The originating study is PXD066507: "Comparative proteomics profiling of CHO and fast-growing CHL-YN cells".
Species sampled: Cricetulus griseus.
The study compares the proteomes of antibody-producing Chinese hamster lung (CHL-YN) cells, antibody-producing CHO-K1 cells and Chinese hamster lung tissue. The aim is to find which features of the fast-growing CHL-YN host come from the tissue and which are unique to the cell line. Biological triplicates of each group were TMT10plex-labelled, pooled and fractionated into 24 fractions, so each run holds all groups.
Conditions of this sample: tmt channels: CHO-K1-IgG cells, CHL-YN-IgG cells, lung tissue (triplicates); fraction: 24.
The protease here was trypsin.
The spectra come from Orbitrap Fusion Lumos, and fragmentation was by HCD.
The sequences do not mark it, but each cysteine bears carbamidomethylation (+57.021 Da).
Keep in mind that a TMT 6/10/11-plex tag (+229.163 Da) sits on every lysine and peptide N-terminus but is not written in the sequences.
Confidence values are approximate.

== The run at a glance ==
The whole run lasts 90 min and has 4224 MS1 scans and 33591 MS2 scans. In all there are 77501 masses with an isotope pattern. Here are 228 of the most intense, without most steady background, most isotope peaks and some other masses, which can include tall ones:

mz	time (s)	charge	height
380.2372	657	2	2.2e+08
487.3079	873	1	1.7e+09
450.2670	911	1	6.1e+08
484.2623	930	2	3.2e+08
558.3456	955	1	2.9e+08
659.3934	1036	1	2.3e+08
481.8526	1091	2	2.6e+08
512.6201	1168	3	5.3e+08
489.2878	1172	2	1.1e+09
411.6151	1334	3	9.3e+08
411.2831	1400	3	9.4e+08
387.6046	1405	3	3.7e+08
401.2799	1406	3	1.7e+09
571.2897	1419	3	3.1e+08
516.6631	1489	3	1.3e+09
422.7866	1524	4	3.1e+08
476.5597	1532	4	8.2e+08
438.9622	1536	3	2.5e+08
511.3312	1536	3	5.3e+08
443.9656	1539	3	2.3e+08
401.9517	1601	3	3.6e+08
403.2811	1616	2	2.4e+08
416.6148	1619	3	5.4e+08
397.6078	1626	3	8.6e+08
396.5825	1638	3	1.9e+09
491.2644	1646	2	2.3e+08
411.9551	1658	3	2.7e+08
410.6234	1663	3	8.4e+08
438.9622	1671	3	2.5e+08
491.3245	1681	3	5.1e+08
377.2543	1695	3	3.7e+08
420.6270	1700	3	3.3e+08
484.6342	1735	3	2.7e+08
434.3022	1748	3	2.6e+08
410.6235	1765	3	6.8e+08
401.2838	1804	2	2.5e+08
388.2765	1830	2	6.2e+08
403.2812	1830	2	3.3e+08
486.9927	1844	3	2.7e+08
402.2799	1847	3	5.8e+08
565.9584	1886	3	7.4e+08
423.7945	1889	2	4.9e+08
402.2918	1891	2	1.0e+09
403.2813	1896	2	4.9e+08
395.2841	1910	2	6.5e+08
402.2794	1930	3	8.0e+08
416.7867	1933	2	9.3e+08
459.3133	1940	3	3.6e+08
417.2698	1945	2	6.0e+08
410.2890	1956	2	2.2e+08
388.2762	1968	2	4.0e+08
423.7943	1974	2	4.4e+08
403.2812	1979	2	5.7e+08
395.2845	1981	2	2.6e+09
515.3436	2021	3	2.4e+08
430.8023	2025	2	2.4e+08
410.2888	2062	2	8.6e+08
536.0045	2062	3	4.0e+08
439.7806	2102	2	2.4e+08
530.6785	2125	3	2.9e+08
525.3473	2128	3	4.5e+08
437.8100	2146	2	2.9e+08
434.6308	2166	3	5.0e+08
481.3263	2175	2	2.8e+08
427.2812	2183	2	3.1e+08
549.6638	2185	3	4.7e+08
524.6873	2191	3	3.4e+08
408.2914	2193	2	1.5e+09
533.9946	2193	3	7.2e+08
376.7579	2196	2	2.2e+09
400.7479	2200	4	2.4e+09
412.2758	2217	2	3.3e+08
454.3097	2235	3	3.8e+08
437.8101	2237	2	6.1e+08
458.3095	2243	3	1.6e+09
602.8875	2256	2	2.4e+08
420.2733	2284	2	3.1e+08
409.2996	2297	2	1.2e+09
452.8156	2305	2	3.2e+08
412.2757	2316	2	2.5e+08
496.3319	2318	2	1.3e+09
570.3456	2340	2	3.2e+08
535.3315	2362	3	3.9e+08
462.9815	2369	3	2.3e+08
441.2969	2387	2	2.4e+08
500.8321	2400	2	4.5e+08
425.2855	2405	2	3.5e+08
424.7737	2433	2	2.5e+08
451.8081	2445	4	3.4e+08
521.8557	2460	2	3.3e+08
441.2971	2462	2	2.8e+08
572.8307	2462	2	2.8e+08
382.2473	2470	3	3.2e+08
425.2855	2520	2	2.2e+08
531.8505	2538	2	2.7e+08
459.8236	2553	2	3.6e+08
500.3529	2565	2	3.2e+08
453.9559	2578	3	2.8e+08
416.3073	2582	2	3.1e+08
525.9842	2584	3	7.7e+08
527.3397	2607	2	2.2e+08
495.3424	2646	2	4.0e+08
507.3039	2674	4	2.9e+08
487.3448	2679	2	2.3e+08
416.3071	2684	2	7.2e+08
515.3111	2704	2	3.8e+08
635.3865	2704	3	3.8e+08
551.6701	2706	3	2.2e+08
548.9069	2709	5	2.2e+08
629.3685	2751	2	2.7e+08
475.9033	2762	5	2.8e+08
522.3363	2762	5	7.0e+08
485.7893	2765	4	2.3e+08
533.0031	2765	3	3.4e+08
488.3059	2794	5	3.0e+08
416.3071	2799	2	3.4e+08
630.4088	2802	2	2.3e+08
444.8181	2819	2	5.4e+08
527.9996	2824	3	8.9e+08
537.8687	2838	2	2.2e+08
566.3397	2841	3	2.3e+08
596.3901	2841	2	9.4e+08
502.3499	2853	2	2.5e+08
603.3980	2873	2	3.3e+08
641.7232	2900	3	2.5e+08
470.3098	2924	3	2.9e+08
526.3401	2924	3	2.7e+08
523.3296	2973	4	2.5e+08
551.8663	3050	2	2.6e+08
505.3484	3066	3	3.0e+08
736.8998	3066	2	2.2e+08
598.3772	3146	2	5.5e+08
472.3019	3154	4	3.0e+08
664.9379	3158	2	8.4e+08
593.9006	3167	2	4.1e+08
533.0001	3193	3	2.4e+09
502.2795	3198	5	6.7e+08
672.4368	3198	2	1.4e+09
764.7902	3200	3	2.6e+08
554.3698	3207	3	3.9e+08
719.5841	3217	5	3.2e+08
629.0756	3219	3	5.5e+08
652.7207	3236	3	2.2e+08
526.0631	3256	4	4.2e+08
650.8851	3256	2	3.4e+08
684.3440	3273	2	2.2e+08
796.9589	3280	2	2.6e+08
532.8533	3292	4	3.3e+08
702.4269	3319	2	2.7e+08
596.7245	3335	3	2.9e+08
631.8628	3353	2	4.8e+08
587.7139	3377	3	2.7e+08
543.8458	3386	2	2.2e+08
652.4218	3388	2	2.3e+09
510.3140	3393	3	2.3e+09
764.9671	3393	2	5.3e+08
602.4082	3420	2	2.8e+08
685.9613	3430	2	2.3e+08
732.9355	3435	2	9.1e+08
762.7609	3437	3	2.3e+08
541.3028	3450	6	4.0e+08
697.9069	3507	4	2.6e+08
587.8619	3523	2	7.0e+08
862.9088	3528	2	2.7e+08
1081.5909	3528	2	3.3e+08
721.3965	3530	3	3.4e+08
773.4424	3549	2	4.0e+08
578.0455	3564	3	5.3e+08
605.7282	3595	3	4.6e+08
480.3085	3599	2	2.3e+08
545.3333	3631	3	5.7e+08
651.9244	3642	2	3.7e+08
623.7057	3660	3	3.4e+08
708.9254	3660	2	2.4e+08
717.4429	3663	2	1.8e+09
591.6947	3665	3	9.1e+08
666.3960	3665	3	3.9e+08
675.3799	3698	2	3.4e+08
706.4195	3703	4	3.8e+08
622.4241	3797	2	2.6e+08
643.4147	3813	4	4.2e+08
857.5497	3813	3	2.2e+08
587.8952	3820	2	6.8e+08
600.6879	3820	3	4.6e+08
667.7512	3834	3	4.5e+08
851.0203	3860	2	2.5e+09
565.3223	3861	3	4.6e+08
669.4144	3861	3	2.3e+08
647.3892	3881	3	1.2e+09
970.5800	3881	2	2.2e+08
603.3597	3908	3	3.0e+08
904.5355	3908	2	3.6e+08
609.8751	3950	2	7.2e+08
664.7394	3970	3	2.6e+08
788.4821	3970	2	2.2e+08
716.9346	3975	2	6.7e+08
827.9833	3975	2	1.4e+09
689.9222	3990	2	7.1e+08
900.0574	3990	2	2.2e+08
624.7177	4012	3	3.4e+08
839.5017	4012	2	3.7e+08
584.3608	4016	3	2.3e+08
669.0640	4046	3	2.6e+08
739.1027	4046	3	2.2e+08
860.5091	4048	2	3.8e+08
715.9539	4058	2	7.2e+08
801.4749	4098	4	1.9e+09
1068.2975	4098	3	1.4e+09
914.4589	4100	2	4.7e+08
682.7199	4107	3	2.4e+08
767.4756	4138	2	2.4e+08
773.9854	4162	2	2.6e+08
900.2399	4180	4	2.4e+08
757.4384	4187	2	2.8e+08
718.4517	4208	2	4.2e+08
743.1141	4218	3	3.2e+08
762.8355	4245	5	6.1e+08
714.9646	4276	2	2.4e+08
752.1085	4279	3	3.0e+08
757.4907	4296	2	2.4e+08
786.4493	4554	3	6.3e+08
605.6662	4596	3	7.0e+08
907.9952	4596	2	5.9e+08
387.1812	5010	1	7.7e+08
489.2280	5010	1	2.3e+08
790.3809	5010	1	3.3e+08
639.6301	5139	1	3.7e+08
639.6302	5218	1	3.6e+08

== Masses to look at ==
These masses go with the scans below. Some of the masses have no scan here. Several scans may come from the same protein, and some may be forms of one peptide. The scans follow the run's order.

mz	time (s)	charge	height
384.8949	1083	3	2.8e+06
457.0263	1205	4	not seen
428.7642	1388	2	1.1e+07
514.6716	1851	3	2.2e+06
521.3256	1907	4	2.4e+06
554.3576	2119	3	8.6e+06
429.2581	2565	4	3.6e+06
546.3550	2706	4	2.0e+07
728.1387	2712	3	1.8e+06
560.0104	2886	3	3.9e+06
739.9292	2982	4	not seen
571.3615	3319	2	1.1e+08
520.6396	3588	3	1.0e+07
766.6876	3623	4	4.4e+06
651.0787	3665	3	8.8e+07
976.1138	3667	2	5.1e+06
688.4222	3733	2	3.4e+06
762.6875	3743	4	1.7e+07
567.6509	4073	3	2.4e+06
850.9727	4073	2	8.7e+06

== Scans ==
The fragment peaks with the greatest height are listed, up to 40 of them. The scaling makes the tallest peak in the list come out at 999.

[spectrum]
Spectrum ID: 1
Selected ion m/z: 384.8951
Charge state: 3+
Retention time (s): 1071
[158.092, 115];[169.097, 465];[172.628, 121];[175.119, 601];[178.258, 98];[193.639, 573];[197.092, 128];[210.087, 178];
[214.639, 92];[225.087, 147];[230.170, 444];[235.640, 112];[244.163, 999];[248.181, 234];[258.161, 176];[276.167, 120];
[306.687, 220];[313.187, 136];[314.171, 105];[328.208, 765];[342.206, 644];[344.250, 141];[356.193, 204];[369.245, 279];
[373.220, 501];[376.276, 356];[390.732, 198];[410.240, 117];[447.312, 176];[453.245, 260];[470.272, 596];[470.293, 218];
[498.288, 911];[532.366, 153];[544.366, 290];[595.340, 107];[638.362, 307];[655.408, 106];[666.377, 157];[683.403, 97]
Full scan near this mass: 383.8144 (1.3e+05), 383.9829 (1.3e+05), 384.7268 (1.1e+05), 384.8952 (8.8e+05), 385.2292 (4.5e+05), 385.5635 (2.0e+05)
Assignment: REPAPPTR (prob. 99%)
Fragment ions:
| m/z | ion |
|---|---|
| 158.092 | y1-17 |
| 169.097 | PA internal |
| 175.119 | y1 |
| 193.639 | b1^2+ |
| 230.170 | tag ion |
| 235.640 | y4^2+ |
| 258.161 | b2^2+ |
| 276.167 | y2 |
| 306.687 | b3^2+ |
| 342.206 | b4^2+ |
| 356.193 | y3-17 |
| 373.220 | y3 |
| 390.732 | b5^2+ |
| 453.245 | y4-17 |
| 470.272 | y4 |
| 498.288 | b2-17 |
| 595.340 | b3-17 |
| 638.362 | y6 |
| 655.408 | a4 |
| 666.377 | b4-17 |
| 683.403 | b4 |

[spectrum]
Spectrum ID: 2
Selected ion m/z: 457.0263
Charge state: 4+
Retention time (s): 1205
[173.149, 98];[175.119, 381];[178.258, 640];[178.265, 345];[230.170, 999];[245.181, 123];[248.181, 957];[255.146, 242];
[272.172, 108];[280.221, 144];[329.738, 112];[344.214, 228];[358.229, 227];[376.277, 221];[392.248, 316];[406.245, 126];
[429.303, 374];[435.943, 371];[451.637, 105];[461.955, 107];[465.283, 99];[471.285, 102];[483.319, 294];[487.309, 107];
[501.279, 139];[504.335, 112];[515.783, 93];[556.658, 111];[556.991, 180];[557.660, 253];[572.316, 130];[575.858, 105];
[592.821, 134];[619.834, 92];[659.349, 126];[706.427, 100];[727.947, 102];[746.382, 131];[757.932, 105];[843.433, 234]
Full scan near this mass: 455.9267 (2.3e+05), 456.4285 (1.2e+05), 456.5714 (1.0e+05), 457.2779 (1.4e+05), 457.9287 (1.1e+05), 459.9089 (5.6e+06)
Assignment: KAPARPSSASAAPR (prob. 99%)
Fragment ions:
| m/z | ion |
|---|---|
| 175.119 | y1 |
| 230.170 | tag ion |
| 255.146 | y2-17 |
| 272.172 | y2 |
| 329.738 | b2^2+ |
| 471.285 | b10^3+ |
| 483.319 | b5-17^2+ |
| 501.279 | y5 |
| 572.316 | y6 |
| 619.834 | y13^2+ |
| 659.349 | y7 |
| 706.427 | b10^2+ |
| 746.382 | y8 |
| 843.433 | y9 |

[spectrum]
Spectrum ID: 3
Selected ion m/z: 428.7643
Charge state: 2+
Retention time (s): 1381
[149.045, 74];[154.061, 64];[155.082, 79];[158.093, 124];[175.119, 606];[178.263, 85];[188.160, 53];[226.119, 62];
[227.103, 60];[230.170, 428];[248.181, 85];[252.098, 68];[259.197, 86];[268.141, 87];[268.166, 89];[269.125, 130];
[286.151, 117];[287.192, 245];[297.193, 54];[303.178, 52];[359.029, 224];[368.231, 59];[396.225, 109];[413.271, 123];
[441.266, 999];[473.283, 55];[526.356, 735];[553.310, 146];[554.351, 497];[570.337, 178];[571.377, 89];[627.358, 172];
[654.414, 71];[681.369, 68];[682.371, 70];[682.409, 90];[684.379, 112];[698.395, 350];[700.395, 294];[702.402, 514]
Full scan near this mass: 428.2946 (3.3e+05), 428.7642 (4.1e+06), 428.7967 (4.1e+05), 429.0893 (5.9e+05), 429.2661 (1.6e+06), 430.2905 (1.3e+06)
Assignment: GPGLGAR (prob. 98%)
Fragment ions:
| m/z | ion |
|---|---|
| 155.082 | PG internal |
| 158.093 | y1-17 |
| 175.119 | y1 |
| 230.170 | tag ion |
| 259.197 | a1 |
| 268.166 | PGL internal |
| 286.151 | y3-17 |
| 287.192 | b1 |
| 303.178 | y3 |
| 396.225 | PGLGA internal |
| 413.271 | a3 |
| 441.266 | b3 |
| 473.283 | y5 |
| 526.356 | a4 |
| 553.310 | y6-17 |
| 554.351 | b4 |
| 570.337 | y6 |
| 654.414 | a6 |
| 682.409 | b6 |

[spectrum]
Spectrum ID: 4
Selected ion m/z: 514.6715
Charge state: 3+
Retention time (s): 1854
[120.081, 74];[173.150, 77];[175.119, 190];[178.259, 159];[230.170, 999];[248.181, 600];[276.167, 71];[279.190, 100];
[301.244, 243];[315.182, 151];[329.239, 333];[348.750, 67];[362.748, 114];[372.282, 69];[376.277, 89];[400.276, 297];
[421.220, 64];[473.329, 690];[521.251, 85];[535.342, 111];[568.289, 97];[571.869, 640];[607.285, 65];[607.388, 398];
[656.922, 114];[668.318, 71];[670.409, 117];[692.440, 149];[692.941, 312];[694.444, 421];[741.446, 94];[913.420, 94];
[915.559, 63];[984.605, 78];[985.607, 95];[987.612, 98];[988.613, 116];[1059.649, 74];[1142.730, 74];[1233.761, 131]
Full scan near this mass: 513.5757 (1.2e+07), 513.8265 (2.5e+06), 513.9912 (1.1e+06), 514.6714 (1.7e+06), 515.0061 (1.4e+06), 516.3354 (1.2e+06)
Assignment: VAPGSAKPK (prob. 99%)
Fragment ions:
| m/z | ion |
|---|---|
| 230.170 | tag ion |
| 301.244 | a1 |
| 329.239 | b1 |
| 372.282 | a2 |
| 376.277 | y1 |
| 400.276 | b2 |
| 473.329 | y2 |
| 535.342 | b7^2+ |
| 571.869 | y7^2+ |
| 607.388 | y8^2+ |
| 670.409 | PGSAK internal |
| 1142.730 | y7 |

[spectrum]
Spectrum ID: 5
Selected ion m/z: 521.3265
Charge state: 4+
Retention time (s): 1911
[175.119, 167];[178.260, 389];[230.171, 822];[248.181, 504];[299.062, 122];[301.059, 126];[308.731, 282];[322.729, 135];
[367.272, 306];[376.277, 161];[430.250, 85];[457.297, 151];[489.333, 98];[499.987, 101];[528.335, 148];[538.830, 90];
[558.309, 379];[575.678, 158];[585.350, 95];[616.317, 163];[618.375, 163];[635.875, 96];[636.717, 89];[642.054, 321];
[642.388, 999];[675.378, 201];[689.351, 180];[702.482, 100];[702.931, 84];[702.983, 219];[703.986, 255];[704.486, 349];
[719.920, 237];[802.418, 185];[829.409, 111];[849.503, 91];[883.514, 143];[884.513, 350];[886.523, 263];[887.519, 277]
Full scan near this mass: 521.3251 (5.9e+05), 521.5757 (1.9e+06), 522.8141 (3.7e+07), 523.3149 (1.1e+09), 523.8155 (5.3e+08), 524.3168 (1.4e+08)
Assignment: GKPATYTGDKK (prob. 99%)
Fragment ions:
| m/z | ion |
|---|---|
| 230.171 | tag ion |
| 322.729 | b2^2+ |
| 367.272 | y2^2+ |
| 376.277 | y1 |
| 457.297 | b5^2+ |
| 538.830 | b6^2+ |
| 585.350 | y6^2+ |
| 635.875 | y7^2+ |
| 675.378 | b9^2+ |
| 719.920 | y9^2+ |
Probably co-isolated: AEQMASVQNAQR, 3+, precursor 521.27. Ions: y1 175.119, b2 430.250, b3 558.309, y5 616.317, b4 689.351, y7 802.418

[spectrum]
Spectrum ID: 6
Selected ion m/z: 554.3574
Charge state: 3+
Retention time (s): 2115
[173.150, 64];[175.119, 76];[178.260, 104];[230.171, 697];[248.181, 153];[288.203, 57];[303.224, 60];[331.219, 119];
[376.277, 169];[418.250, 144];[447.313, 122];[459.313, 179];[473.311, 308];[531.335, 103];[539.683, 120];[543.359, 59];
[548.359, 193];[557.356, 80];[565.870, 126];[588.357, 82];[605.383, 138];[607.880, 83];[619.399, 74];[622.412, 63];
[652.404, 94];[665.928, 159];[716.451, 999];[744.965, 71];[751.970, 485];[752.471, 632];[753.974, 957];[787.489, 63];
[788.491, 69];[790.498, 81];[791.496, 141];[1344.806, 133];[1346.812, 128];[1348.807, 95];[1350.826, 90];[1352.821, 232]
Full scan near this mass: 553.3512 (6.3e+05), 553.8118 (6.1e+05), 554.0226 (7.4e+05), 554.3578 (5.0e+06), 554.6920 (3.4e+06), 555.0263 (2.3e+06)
Assignment: TSIGKPATAK (prob. 99%)
Fragment ions:
| m/z | ion |
|---|---|
| 230.171 | tag ion |
| 303.224 | a1 |
| 331.219 | b1 |
| 376.277 | y1 |
| 418.250 | b2 |
| 447.313 | y2 |
| 473.311 | b5^2+ |
| 531.335 | b3 |
| 548.359 | y3 |
| 557.356 | b7^2+ |
| 565.870 | y7^2+ |
| 588.357 | b4 |
| 607.880 | b8^2+ |
| 619.399 | y4 |
| 622.412 | y8^2+ |
| 665.928 | y9^2+ |
| 716.451 | y5 |

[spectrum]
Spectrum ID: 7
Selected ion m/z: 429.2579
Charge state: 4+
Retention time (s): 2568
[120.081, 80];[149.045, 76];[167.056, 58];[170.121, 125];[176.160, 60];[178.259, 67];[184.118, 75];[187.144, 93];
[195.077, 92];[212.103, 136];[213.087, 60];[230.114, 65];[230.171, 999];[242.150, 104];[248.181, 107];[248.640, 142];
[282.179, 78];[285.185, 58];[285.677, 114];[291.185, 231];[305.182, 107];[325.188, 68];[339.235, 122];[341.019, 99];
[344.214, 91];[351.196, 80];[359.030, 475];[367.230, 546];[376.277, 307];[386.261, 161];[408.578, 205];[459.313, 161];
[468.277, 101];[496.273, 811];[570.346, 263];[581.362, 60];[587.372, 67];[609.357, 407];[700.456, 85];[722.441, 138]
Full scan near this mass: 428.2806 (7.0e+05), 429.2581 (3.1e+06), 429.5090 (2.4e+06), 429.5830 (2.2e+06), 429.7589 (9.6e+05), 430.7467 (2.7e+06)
Assignment: unknown

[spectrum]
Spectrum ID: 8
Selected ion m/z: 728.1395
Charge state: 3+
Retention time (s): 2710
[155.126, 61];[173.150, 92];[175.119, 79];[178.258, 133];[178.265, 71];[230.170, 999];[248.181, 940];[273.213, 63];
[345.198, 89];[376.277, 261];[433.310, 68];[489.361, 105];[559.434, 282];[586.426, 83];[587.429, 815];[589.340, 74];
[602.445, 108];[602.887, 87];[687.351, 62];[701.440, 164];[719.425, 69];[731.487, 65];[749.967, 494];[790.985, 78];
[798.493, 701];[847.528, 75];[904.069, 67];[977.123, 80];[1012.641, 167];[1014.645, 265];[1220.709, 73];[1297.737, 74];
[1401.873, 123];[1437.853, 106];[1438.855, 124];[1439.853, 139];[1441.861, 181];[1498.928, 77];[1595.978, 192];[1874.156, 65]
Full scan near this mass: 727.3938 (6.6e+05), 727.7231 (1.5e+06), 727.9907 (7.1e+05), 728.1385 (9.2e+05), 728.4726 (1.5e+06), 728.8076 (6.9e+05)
Assignment: KPPPSKEELLK (prob. 99%)
Fragment ions:
| m/z | ion |
|---|---|
| 230.170 | tag ion |
| 376.277 | y1 |
| 489.361 | y2 |
| 559.434 | a1 |
| 587.429 | b1 |
| 602.445 | y3 |
| 701.440 | y8^2+ |
| 731.487 | y4 |
| 749.967 | y9^2+ |
| 790.985 | b8^2+ |
| 798.493 | y10^2+ |
| 847.528 | b9^2+ |
| 904.069 | b10^2+ |
| 1401.873 | y8 |
| 1498.928 | y9 |
| 1595.978 | y10 |

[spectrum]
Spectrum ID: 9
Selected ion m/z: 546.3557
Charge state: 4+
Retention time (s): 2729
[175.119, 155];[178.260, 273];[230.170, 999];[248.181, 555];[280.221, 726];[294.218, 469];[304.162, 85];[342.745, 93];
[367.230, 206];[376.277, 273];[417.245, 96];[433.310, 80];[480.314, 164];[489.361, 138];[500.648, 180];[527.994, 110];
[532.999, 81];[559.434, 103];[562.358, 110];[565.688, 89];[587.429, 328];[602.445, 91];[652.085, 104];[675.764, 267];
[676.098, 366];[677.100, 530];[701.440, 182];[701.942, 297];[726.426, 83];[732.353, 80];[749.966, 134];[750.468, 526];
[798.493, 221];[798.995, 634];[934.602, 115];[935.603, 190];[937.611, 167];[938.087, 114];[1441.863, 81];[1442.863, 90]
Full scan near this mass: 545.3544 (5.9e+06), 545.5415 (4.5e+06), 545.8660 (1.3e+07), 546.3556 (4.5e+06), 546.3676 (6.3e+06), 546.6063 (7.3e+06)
The same neutral mass as scan 8, in a different charge state and at about the same time. The peaks in common include that scan's b1, y1, y2, y3, y8^2+, y9^2+ and y10^2+.
Assignment: KPPPSKEELLK (prob. 99%)
Fragment ions:
| m/z | ion |
|---|---|
| 230.170 | tag ion |
| 294.218 | b1^2+ |
| 342.745 | b2^2+ |
| 376.277 | y1 |
| 489.361 | y2 |
| 559.434 | a1 |
| 587.429 | b1 |
| 602.445 | y3 |
| 701.440 | y8^2+ |
| 701.942 | y8^2+ isotope |
| 749.966 | y9^2+ |
| 798.493 | y10^2+ |

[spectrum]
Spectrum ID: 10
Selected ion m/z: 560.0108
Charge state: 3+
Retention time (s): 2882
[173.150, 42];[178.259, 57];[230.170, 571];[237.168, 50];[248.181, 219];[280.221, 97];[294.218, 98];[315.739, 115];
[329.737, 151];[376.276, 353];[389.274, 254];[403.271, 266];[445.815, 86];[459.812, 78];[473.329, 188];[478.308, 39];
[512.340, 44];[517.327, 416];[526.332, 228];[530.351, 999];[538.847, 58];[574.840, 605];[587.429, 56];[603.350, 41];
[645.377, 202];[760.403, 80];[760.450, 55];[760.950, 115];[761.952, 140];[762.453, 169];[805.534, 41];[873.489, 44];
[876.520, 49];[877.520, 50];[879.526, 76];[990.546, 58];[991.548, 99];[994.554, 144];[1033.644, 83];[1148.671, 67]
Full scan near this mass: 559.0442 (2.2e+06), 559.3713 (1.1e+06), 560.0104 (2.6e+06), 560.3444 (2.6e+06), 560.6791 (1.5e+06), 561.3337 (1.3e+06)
Assignment: KAFLDN[Deamidated]GPK (prob. 99%)
Fragment ions:
| m/z | ion |
|---|---|
| 230.170 | tag ion |
| 237.168 | y2^2+ |
| 294.218 | b1^2+ |
| 329.737 | b2^2+ |
| 376.276 | y1 |
| 403.271 | b3^2+ |
| 459.812 | b4^2+ |
| 473.329 | y2 |
| 512.340 | y3-18 |
| 517.327 | b5^2+ |
| 530.351 | y3 |
| 574.840 | b6^2+ |
| 587.429 | b1 |
| 603.350 | b7^2+ |
| 645.377 | y4 |
| 760.403 | y5 |
| 805.534 | b3 |
| 873.489 | y6 |
| 1033.644 | b5 |
| 1148.671 | b6 |

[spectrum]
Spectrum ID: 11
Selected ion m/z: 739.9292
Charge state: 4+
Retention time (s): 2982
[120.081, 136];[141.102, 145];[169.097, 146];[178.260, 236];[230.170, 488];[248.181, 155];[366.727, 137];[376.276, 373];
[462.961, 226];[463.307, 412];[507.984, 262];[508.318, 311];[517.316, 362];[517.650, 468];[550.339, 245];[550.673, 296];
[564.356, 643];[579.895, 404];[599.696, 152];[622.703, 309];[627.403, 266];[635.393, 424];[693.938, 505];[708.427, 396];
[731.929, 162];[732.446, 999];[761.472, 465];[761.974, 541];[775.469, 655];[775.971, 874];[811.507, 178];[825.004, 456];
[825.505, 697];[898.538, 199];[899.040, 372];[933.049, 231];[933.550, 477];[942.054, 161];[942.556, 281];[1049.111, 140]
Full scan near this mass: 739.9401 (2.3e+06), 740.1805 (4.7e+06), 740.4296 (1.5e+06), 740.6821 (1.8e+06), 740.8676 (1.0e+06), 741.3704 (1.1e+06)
Assignment: KKVDNNYVFSVNEPATSK (prob. 99%)
Fragment ions:
| m/z | ion |
|---|---|
| 120.081 | imm. F |
| 141.102 | PA-28 internal |
| 169.097 | PA internal |
| 230.170 | tag ion |
| 366.727 | y5^2+ |
| 376.276 | y1 |
| 462.961 | b6^3+ |
| 463.307 | y2 |
| 517.316 | b7^3+ |
| 517.650 | b7^3+ isotope |
| 550.339 | b8^3+ |
| 550.673 | b8^3+ isotope |
| 564.356 | y3 |
| 579.895 | b4^2+ |
| 635.393 | y4 |
| 693.938 | b6^2+ |
| 732.446 | y5 |
| 775.469 | b7^2+ |
| 775.971 | b7^2+ isotope |
| 825.004 | b8^2+ |
| 825.505 | b8^2+ isotope |
| 898.538 | b9^2+ |
| 899.040 | b9^2+ isotope |
| 933.049 | b10-18^2+ |
| 933.550 | b10-18^2+ isotope |
| 942.054 | b10^2+ |
| 942.556 | b10^2+ isotope |

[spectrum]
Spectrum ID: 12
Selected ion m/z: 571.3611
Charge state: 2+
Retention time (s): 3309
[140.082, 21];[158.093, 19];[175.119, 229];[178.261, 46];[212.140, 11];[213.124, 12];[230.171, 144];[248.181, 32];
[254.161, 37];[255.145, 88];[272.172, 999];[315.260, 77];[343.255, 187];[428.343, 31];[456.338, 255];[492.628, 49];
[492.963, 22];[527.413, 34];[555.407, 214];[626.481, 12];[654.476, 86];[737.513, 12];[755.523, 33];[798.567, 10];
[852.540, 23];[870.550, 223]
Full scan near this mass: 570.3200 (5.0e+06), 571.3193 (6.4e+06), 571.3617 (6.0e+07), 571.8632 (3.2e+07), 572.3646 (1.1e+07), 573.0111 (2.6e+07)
Assignment: LLVVTDPR (prob. 99%)
Fragment ions:
| m/z | ion |
|---|---|
| 158.093 | y1-17 |
| 175.119 | y1 |
| 230.171 | tag ion |
| 254.161 | y2-18 |
| 255.145 | y2-17 |
| 272.172 | y2 |
| 315.260 | a1 |
| 343.255 | b1 |
| 428.343 | a2 |
| 456.338 | b2 |
| 527.413 | a3 |
| 555.407 | b3 |
| 626.481 | a4 |
| 654.476 | b4 |
| 737.513 | b5-18 |
| 755.523 | b5 |
| 852.540 | b6-18 |
| 870.550 | b6 |

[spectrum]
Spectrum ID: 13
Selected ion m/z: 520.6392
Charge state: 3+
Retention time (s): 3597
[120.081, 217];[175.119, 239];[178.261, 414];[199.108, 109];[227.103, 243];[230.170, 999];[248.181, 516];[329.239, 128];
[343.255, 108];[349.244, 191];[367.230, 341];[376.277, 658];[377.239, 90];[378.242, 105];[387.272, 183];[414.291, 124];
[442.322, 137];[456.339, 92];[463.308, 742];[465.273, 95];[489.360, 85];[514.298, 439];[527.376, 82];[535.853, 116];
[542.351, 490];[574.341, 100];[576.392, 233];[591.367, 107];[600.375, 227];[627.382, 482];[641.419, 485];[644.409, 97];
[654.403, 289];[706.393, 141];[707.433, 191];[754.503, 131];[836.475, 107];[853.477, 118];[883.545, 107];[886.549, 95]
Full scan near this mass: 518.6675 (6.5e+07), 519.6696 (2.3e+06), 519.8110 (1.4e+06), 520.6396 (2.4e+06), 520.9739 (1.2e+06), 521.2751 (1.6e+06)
Assignment: HFLPEMLSK (prob. 99%)
Fragment ions:
| m/z | ion |
|---|---|
| 120.081 | imm. F |
| 230.170 | tag ion |
| 367.230 | b1 |
| 376.277 | y1 |
| 463.308 | y2 |
| 514.298 | b2 |
| 576.392 | y3 |
| 627.382 | b3 |
| 707.433 | y4 |
| 836.475 | y5 |
| 853.477 | b5 |

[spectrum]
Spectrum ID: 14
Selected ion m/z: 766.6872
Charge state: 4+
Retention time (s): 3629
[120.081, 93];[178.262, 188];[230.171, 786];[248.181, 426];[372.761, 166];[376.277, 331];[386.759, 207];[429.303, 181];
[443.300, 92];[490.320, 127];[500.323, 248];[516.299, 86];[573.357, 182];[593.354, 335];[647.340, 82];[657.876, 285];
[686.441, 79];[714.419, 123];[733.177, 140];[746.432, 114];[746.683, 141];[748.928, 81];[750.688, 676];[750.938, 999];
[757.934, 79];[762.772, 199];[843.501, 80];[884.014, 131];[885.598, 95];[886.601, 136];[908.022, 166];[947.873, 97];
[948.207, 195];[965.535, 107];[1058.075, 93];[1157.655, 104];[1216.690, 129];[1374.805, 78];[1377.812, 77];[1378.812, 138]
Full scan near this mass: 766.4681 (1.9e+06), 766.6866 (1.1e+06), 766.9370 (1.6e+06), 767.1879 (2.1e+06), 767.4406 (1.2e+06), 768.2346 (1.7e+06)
Assignment: KGQLNADEISLRPAQSFLM[Oxidation]NK (prob. 99%)
Fragment ions:
| m/z | ion |
|---|---|
| 120.081 | imm. F |
| 230.171 | tag ion |
| 376.277 | y1 |
| 386.759 | b3^2+ |
| 443.300 | b4^2+ |
| 490.320 | y2 |
| 500.323 | b5^2+ |
| 573.357 | y3-64 |
| 593.354 | b7^2+ |
| 657.876 | b8^2+ |
| 686.441 | y4-64 |
| 714.419 | b9^2+ |
| 748.928 | b10-18^2+ |
| 750.688 | prec-64^4+ |
| 750.938 | prec-64^4+ isotope |
| 757.934 | b10^2+ |
| 884.014 | b12-17^2+ |
| 885.598 | b4 |
| 1157.655 | b17^2+ |
| 1216.690 | y9-64 |

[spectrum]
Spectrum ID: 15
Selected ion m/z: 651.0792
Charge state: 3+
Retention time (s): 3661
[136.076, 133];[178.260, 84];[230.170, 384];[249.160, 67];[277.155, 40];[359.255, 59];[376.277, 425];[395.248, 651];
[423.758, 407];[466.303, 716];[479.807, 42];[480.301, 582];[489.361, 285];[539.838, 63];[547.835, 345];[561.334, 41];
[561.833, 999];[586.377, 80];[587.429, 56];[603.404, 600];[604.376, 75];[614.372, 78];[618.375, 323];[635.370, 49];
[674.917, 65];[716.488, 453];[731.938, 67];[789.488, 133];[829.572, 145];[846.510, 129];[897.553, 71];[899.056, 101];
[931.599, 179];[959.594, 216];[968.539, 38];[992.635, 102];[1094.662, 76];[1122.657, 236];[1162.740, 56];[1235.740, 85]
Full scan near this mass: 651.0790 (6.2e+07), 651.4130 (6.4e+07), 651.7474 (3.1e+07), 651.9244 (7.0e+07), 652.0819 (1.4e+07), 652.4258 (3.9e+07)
Assignment: KSDGIYIINLK (prob. 99%)
Fragment ions:
| m/z | ion |
|---|---|
| 136.076 | imm. Y |
| 230.170 | tag ion |
| 249.160 | IY-28 internal |
| 277.155 | IY internal |
| 376.277 | y1 |
| 395.248 | b3^2+ |
| 423.758 | b4^2+ |
| 480.301 | b5^2+ |
| 489.361 | y2 |
| 561.833 | b6^2+ |
| 586.377 | y3-17 |
| 587.429 | b1 |
| 603.404 | y3 |
| 618.375 | b7^2+ |
| 674.917 | b8^2+ |
| 716.488 | y4 |
| 731.938 | b9^2+ |
| 789.488 | b3 |
| 829.572 | y5 |
| 846.510 | b4 |
| 931.599 | a5 |
| 959.594 | b5 |
| 992.635 | y6 |
| 1094.662 | a6 |
| 1122.657 | b6 |
| 1162.740 | y8 |
| 1235.740 | b7 |

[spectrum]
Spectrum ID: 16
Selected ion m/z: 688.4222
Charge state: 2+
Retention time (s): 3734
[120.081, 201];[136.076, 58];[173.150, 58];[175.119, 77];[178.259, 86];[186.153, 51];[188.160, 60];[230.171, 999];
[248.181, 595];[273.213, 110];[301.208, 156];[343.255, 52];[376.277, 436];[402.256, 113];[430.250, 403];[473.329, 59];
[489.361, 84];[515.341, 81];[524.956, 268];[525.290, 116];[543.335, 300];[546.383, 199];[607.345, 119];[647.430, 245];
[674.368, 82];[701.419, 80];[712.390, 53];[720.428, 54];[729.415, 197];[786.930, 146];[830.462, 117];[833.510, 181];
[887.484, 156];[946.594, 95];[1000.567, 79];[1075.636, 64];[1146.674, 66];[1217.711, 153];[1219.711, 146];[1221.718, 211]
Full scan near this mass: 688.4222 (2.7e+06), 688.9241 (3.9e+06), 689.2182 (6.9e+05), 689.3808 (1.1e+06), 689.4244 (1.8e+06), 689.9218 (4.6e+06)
Assignment: AELWTGIK (prob. 99%)
Fragment ions:
| m/z | ion |
|---|---|
| 230.171 | tag ion |
| 273.213 | a1 |
| 301.208 | b1 |
| 376.277 | y1 |
| 402.256 | a2 |
| 430.250 | b2 |
| 489.361 | y2 |
| 515.341 | a3 |
| 543.335 | b3 |
| 546.383 | y3 |
| 647.430 | y4 |
| 701.419 | a4 |
| 729.415 | b4 |
| 830.462 | b5 |
| 833.510 | y5 |
| 887.484 | b6 |
| 946.594 | y6 |
| 1000.567 | b7 |
| 1075.636 | y7 |

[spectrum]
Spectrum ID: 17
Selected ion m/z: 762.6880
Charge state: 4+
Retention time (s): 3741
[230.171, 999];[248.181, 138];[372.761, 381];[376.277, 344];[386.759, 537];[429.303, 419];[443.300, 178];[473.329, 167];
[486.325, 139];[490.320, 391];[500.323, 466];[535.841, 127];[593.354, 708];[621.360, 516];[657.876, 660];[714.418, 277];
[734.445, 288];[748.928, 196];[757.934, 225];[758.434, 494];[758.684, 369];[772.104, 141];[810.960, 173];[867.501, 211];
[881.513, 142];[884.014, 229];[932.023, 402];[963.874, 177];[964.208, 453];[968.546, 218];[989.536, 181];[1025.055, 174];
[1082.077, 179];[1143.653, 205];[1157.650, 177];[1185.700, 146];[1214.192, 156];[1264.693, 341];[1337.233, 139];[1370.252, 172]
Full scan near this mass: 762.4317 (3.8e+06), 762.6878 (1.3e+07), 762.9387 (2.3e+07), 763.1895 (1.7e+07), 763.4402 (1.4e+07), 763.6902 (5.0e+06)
Against scan 14, this peptide measures about 16.00 Da lighter. The peaks in common include that scan's b5^2+, b7^2+, b8^2+, b9^2+, b10^2+, b17^2+, y1 and y2.
Assignment: KGQLNADEISLRPAQSFLMNK (prob. 99%)
Fragment ions:
| m/z | ion |
|---|---|
| 230.171 | tag ion |
| 376.277 | y1 |
| 386.759 | b3^2+ |
| 443.300 | b4^2+ |
| 490.320 | y2 |
| 500.323 | b5^2+ |
| 535.841 | b6^2+ |
| 593.354 | b7^2+ |
| 621.360 | y3 |
| 657.876 | b8^2+ |
| 714.418 | b9^2+ |
| 734.445 | y4 |
| 748.928 | b10-18^2+ |
| 757.934 | b10^2+ |
| 758.434 | prec-17^4+ |
| 758.684 | prec-17^4+ isotope |
| 772.104 | b17^3+ |
| 810.960 | y12^2+ |
| 867.501 | y13^2+ |
| 881.513 | y5 |
| 884.014 | b12-17^2+ |
| 932.023 | y14^2+ |
| 968.546 | y6 |
| 989.536 | y15^2+ |
| 1025.055 | y16^2+ |
| 1082.077 | y17^2+ |
| 1157.650 | b17^2+ |
| 1185.700 | b7 |
| 1214.192 | b18^2+ |
| 1264.693 | y9 |

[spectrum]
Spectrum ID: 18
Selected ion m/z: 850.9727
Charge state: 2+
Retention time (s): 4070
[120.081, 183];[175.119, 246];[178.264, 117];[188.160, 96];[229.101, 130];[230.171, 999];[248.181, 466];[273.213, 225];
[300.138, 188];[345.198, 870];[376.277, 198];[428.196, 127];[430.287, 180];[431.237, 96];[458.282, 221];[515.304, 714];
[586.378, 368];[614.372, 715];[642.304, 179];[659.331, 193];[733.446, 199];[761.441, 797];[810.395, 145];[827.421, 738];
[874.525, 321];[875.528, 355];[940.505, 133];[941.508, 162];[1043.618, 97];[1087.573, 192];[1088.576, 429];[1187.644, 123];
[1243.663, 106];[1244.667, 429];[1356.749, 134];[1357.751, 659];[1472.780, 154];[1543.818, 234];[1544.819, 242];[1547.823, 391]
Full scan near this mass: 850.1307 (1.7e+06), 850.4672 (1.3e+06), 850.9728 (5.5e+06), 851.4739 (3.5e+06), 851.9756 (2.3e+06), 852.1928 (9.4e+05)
Assignment: DLGVFIPAPMAQGR (prob. 99%)
Fragment ions:
| m/z | ion |
|---|---|
| 120.081 | imm. F |
| 175.119 | y1 |
| 229.101 | PM internal |
| 230.171 | tag ion |
| 300.138 | APM internal |
| 345.198 | b1 |
| 428.196 | PMAQ internal |
| 430.287 | a2 |
| 431.237 | y4 |
| 458.282 | b2 |
| 515.304 | b3 |
| 586.378 | a4 |
| 614.372 | b4 |
| 642.304 | y6-17 |
| 659.331 | y6 |
| 733.446 | a5 |
| 761.441 | b5 |
| 810.395 | y8-17 |
| 827.421 | y8 |
| 874.525 | b6 |
| 875.528 | b6 isotope |
| 940.505 | y9 |
| 1087.573 | y10 |
| 1243.663 | y12 |
| 1356.749 | y13 |

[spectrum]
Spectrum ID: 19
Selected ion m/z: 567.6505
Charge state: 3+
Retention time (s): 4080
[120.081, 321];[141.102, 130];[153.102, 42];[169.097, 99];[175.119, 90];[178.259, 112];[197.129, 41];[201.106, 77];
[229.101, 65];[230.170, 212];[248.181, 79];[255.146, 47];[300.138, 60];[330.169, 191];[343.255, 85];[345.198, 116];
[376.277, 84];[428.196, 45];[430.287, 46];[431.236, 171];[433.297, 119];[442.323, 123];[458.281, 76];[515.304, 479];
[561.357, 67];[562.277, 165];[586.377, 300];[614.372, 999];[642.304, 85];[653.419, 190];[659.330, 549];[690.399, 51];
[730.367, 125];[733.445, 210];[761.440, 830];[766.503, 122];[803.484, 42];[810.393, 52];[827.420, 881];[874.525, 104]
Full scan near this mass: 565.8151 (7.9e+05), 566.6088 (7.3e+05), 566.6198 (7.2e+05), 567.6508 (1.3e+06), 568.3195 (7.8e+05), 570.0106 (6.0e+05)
The same neutral mass as scan 18, in a different charge state and at about the same time. Shared peaks include that scan's b3, b4, b5, b6, y1, y4, y6 and y8.
Assignment: DLGVFIPAPMAQGR (prob. 99%)
Fragment ions:
| m/z | ion |
|---|---|
| 120.081 | imm. F |
| 141.102 | PA-28 internal |
| 169.097 | PA internal |
| 175.119 | y1 |
| 201.106 | PM-28 internal |
| 229.101 | PM internal |
| 230.170 | tag ion |
| 300.138 | APM internal |
| 330.169 | y6^2+ |
| 345.198 | b1 |
| 428.196 | PMAQ internal |
| 430.287 | a2 |
| 431.236 | y4 |
| 458.281 | b2 |
| 515.304 | b3 |
| 562.277 | y5 |
| 586.377 | a4 |
| 614.372 | b4 |
| 642.304 | y6-17 |
| 659.330 | y6 |
| 730.367 | y7 |
| 733.445 | a5 |
| 761.440 | b5 |
| 810.393 | y8-17 |
| 827.420 | y8 |
| 874.525 | b6 |

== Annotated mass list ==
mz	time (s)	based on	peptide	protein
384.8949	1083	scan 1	REPAPPTR	Microtubule-associated protein 1S (A0A061IMC6)
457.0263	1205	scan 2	KAPARPSSASAAPR	Microtubule-associated protein 1S (A0A061IMC6)
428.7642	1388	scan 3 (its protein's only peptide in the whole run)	GPGLGAR	Atosb (rests on one peptide)
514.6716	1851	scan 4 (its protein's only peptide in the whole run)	VAPGSAKPK	Scaf1 (rests on one peptide)
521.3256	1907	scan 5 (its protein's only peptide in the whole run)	GKPATYTGDKK	InaF motif containing 2 (A0A8C2LJX7) (rests on one peptide)
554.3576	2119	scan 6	TSIGKPATAK	Gnpat
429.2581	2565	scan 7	not assigned	-
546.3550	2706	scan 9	KPPPSKEELLK	Eukaryotic translation initiation factor 4 gamma 2 (A0A8C2LBN9)
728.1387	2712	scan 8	KPPPSKEELLK	Eukaryotic translation initiation factor 4 gamma 2 (A0A8C2LBN9)
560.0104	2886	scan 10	KAFLDN[Deamidated]GPK	Eukaryotic translation initiation factor 4 gamma 2 (A0A8C2LBN9)
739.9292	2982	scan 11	KKVDNNYVFSVNEPATSK	Gnpat
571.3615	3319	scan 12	LLVVTDPR	Rpsa
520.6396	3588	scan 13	HFLPEMLSK	Eukaryotic translation initiation factor 4 gamma 2 (A0A8C2LBN9)
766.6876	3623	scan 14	KGQLNADEISLRPAQSFLM[Oxidation]NK	Eukaryotic translation initiation factor 4 gamma 2 (A0A8C2LBN9)
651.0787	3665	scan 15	KSDGIYIINLK	Rpsa
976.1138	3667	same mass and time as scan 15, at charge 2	KSDGIYIINLK	Rpsa
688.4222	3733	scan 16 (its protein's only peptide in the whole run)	AELWTGIK	Selenoh (rests on one peptide)
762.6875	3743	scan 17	KGQLNADEISLRPAQSFLMNK	Eukaryotic translation initiation factor 4 gamma 2 (A0A8C2LBN9)
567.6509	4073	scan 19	DLGVFIPAPMAQGR	Eukaryotic translation initiation factor 4 gamma 2 (A0A8C2LBN9)
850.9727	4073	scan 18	DLGVFIPAPMAQGR	Eukaryotic translation initiation factor 4 gamma 2 (A0A8C2LBN9)

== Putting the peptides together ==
- Scans 1 and 2: 2 peptides of Microtubule-associated protein 1S (H671_1g2639, A0A061IMC6). These scans cover residues 510-517 and 802-815 of its 996 residues.
- Scans 6 and 11: 2 peptides of Dihydroxyacetone phosphate acyltransferase (Gnpat, A0A061IH46). These scans cover residues 643-660 and 669-678 of its 679 residues.
- Scans 8, 9, 10, 13, 14, 17, 18 and 19: 5 peptides of Eukaryotic translation initiation factor 4 gamma 2 (A0A8C2LBN9). These scans cover residues 313-321, 333-346, 463-483, 535-545 and 575-583 of its 906 residues.
- Scans 12 and 15: 2 peptides of Small ribosomal subunit protein uS2 (Rpsa, P38982). These scans cover residues 42-52 and 121-128 of its 295 residues.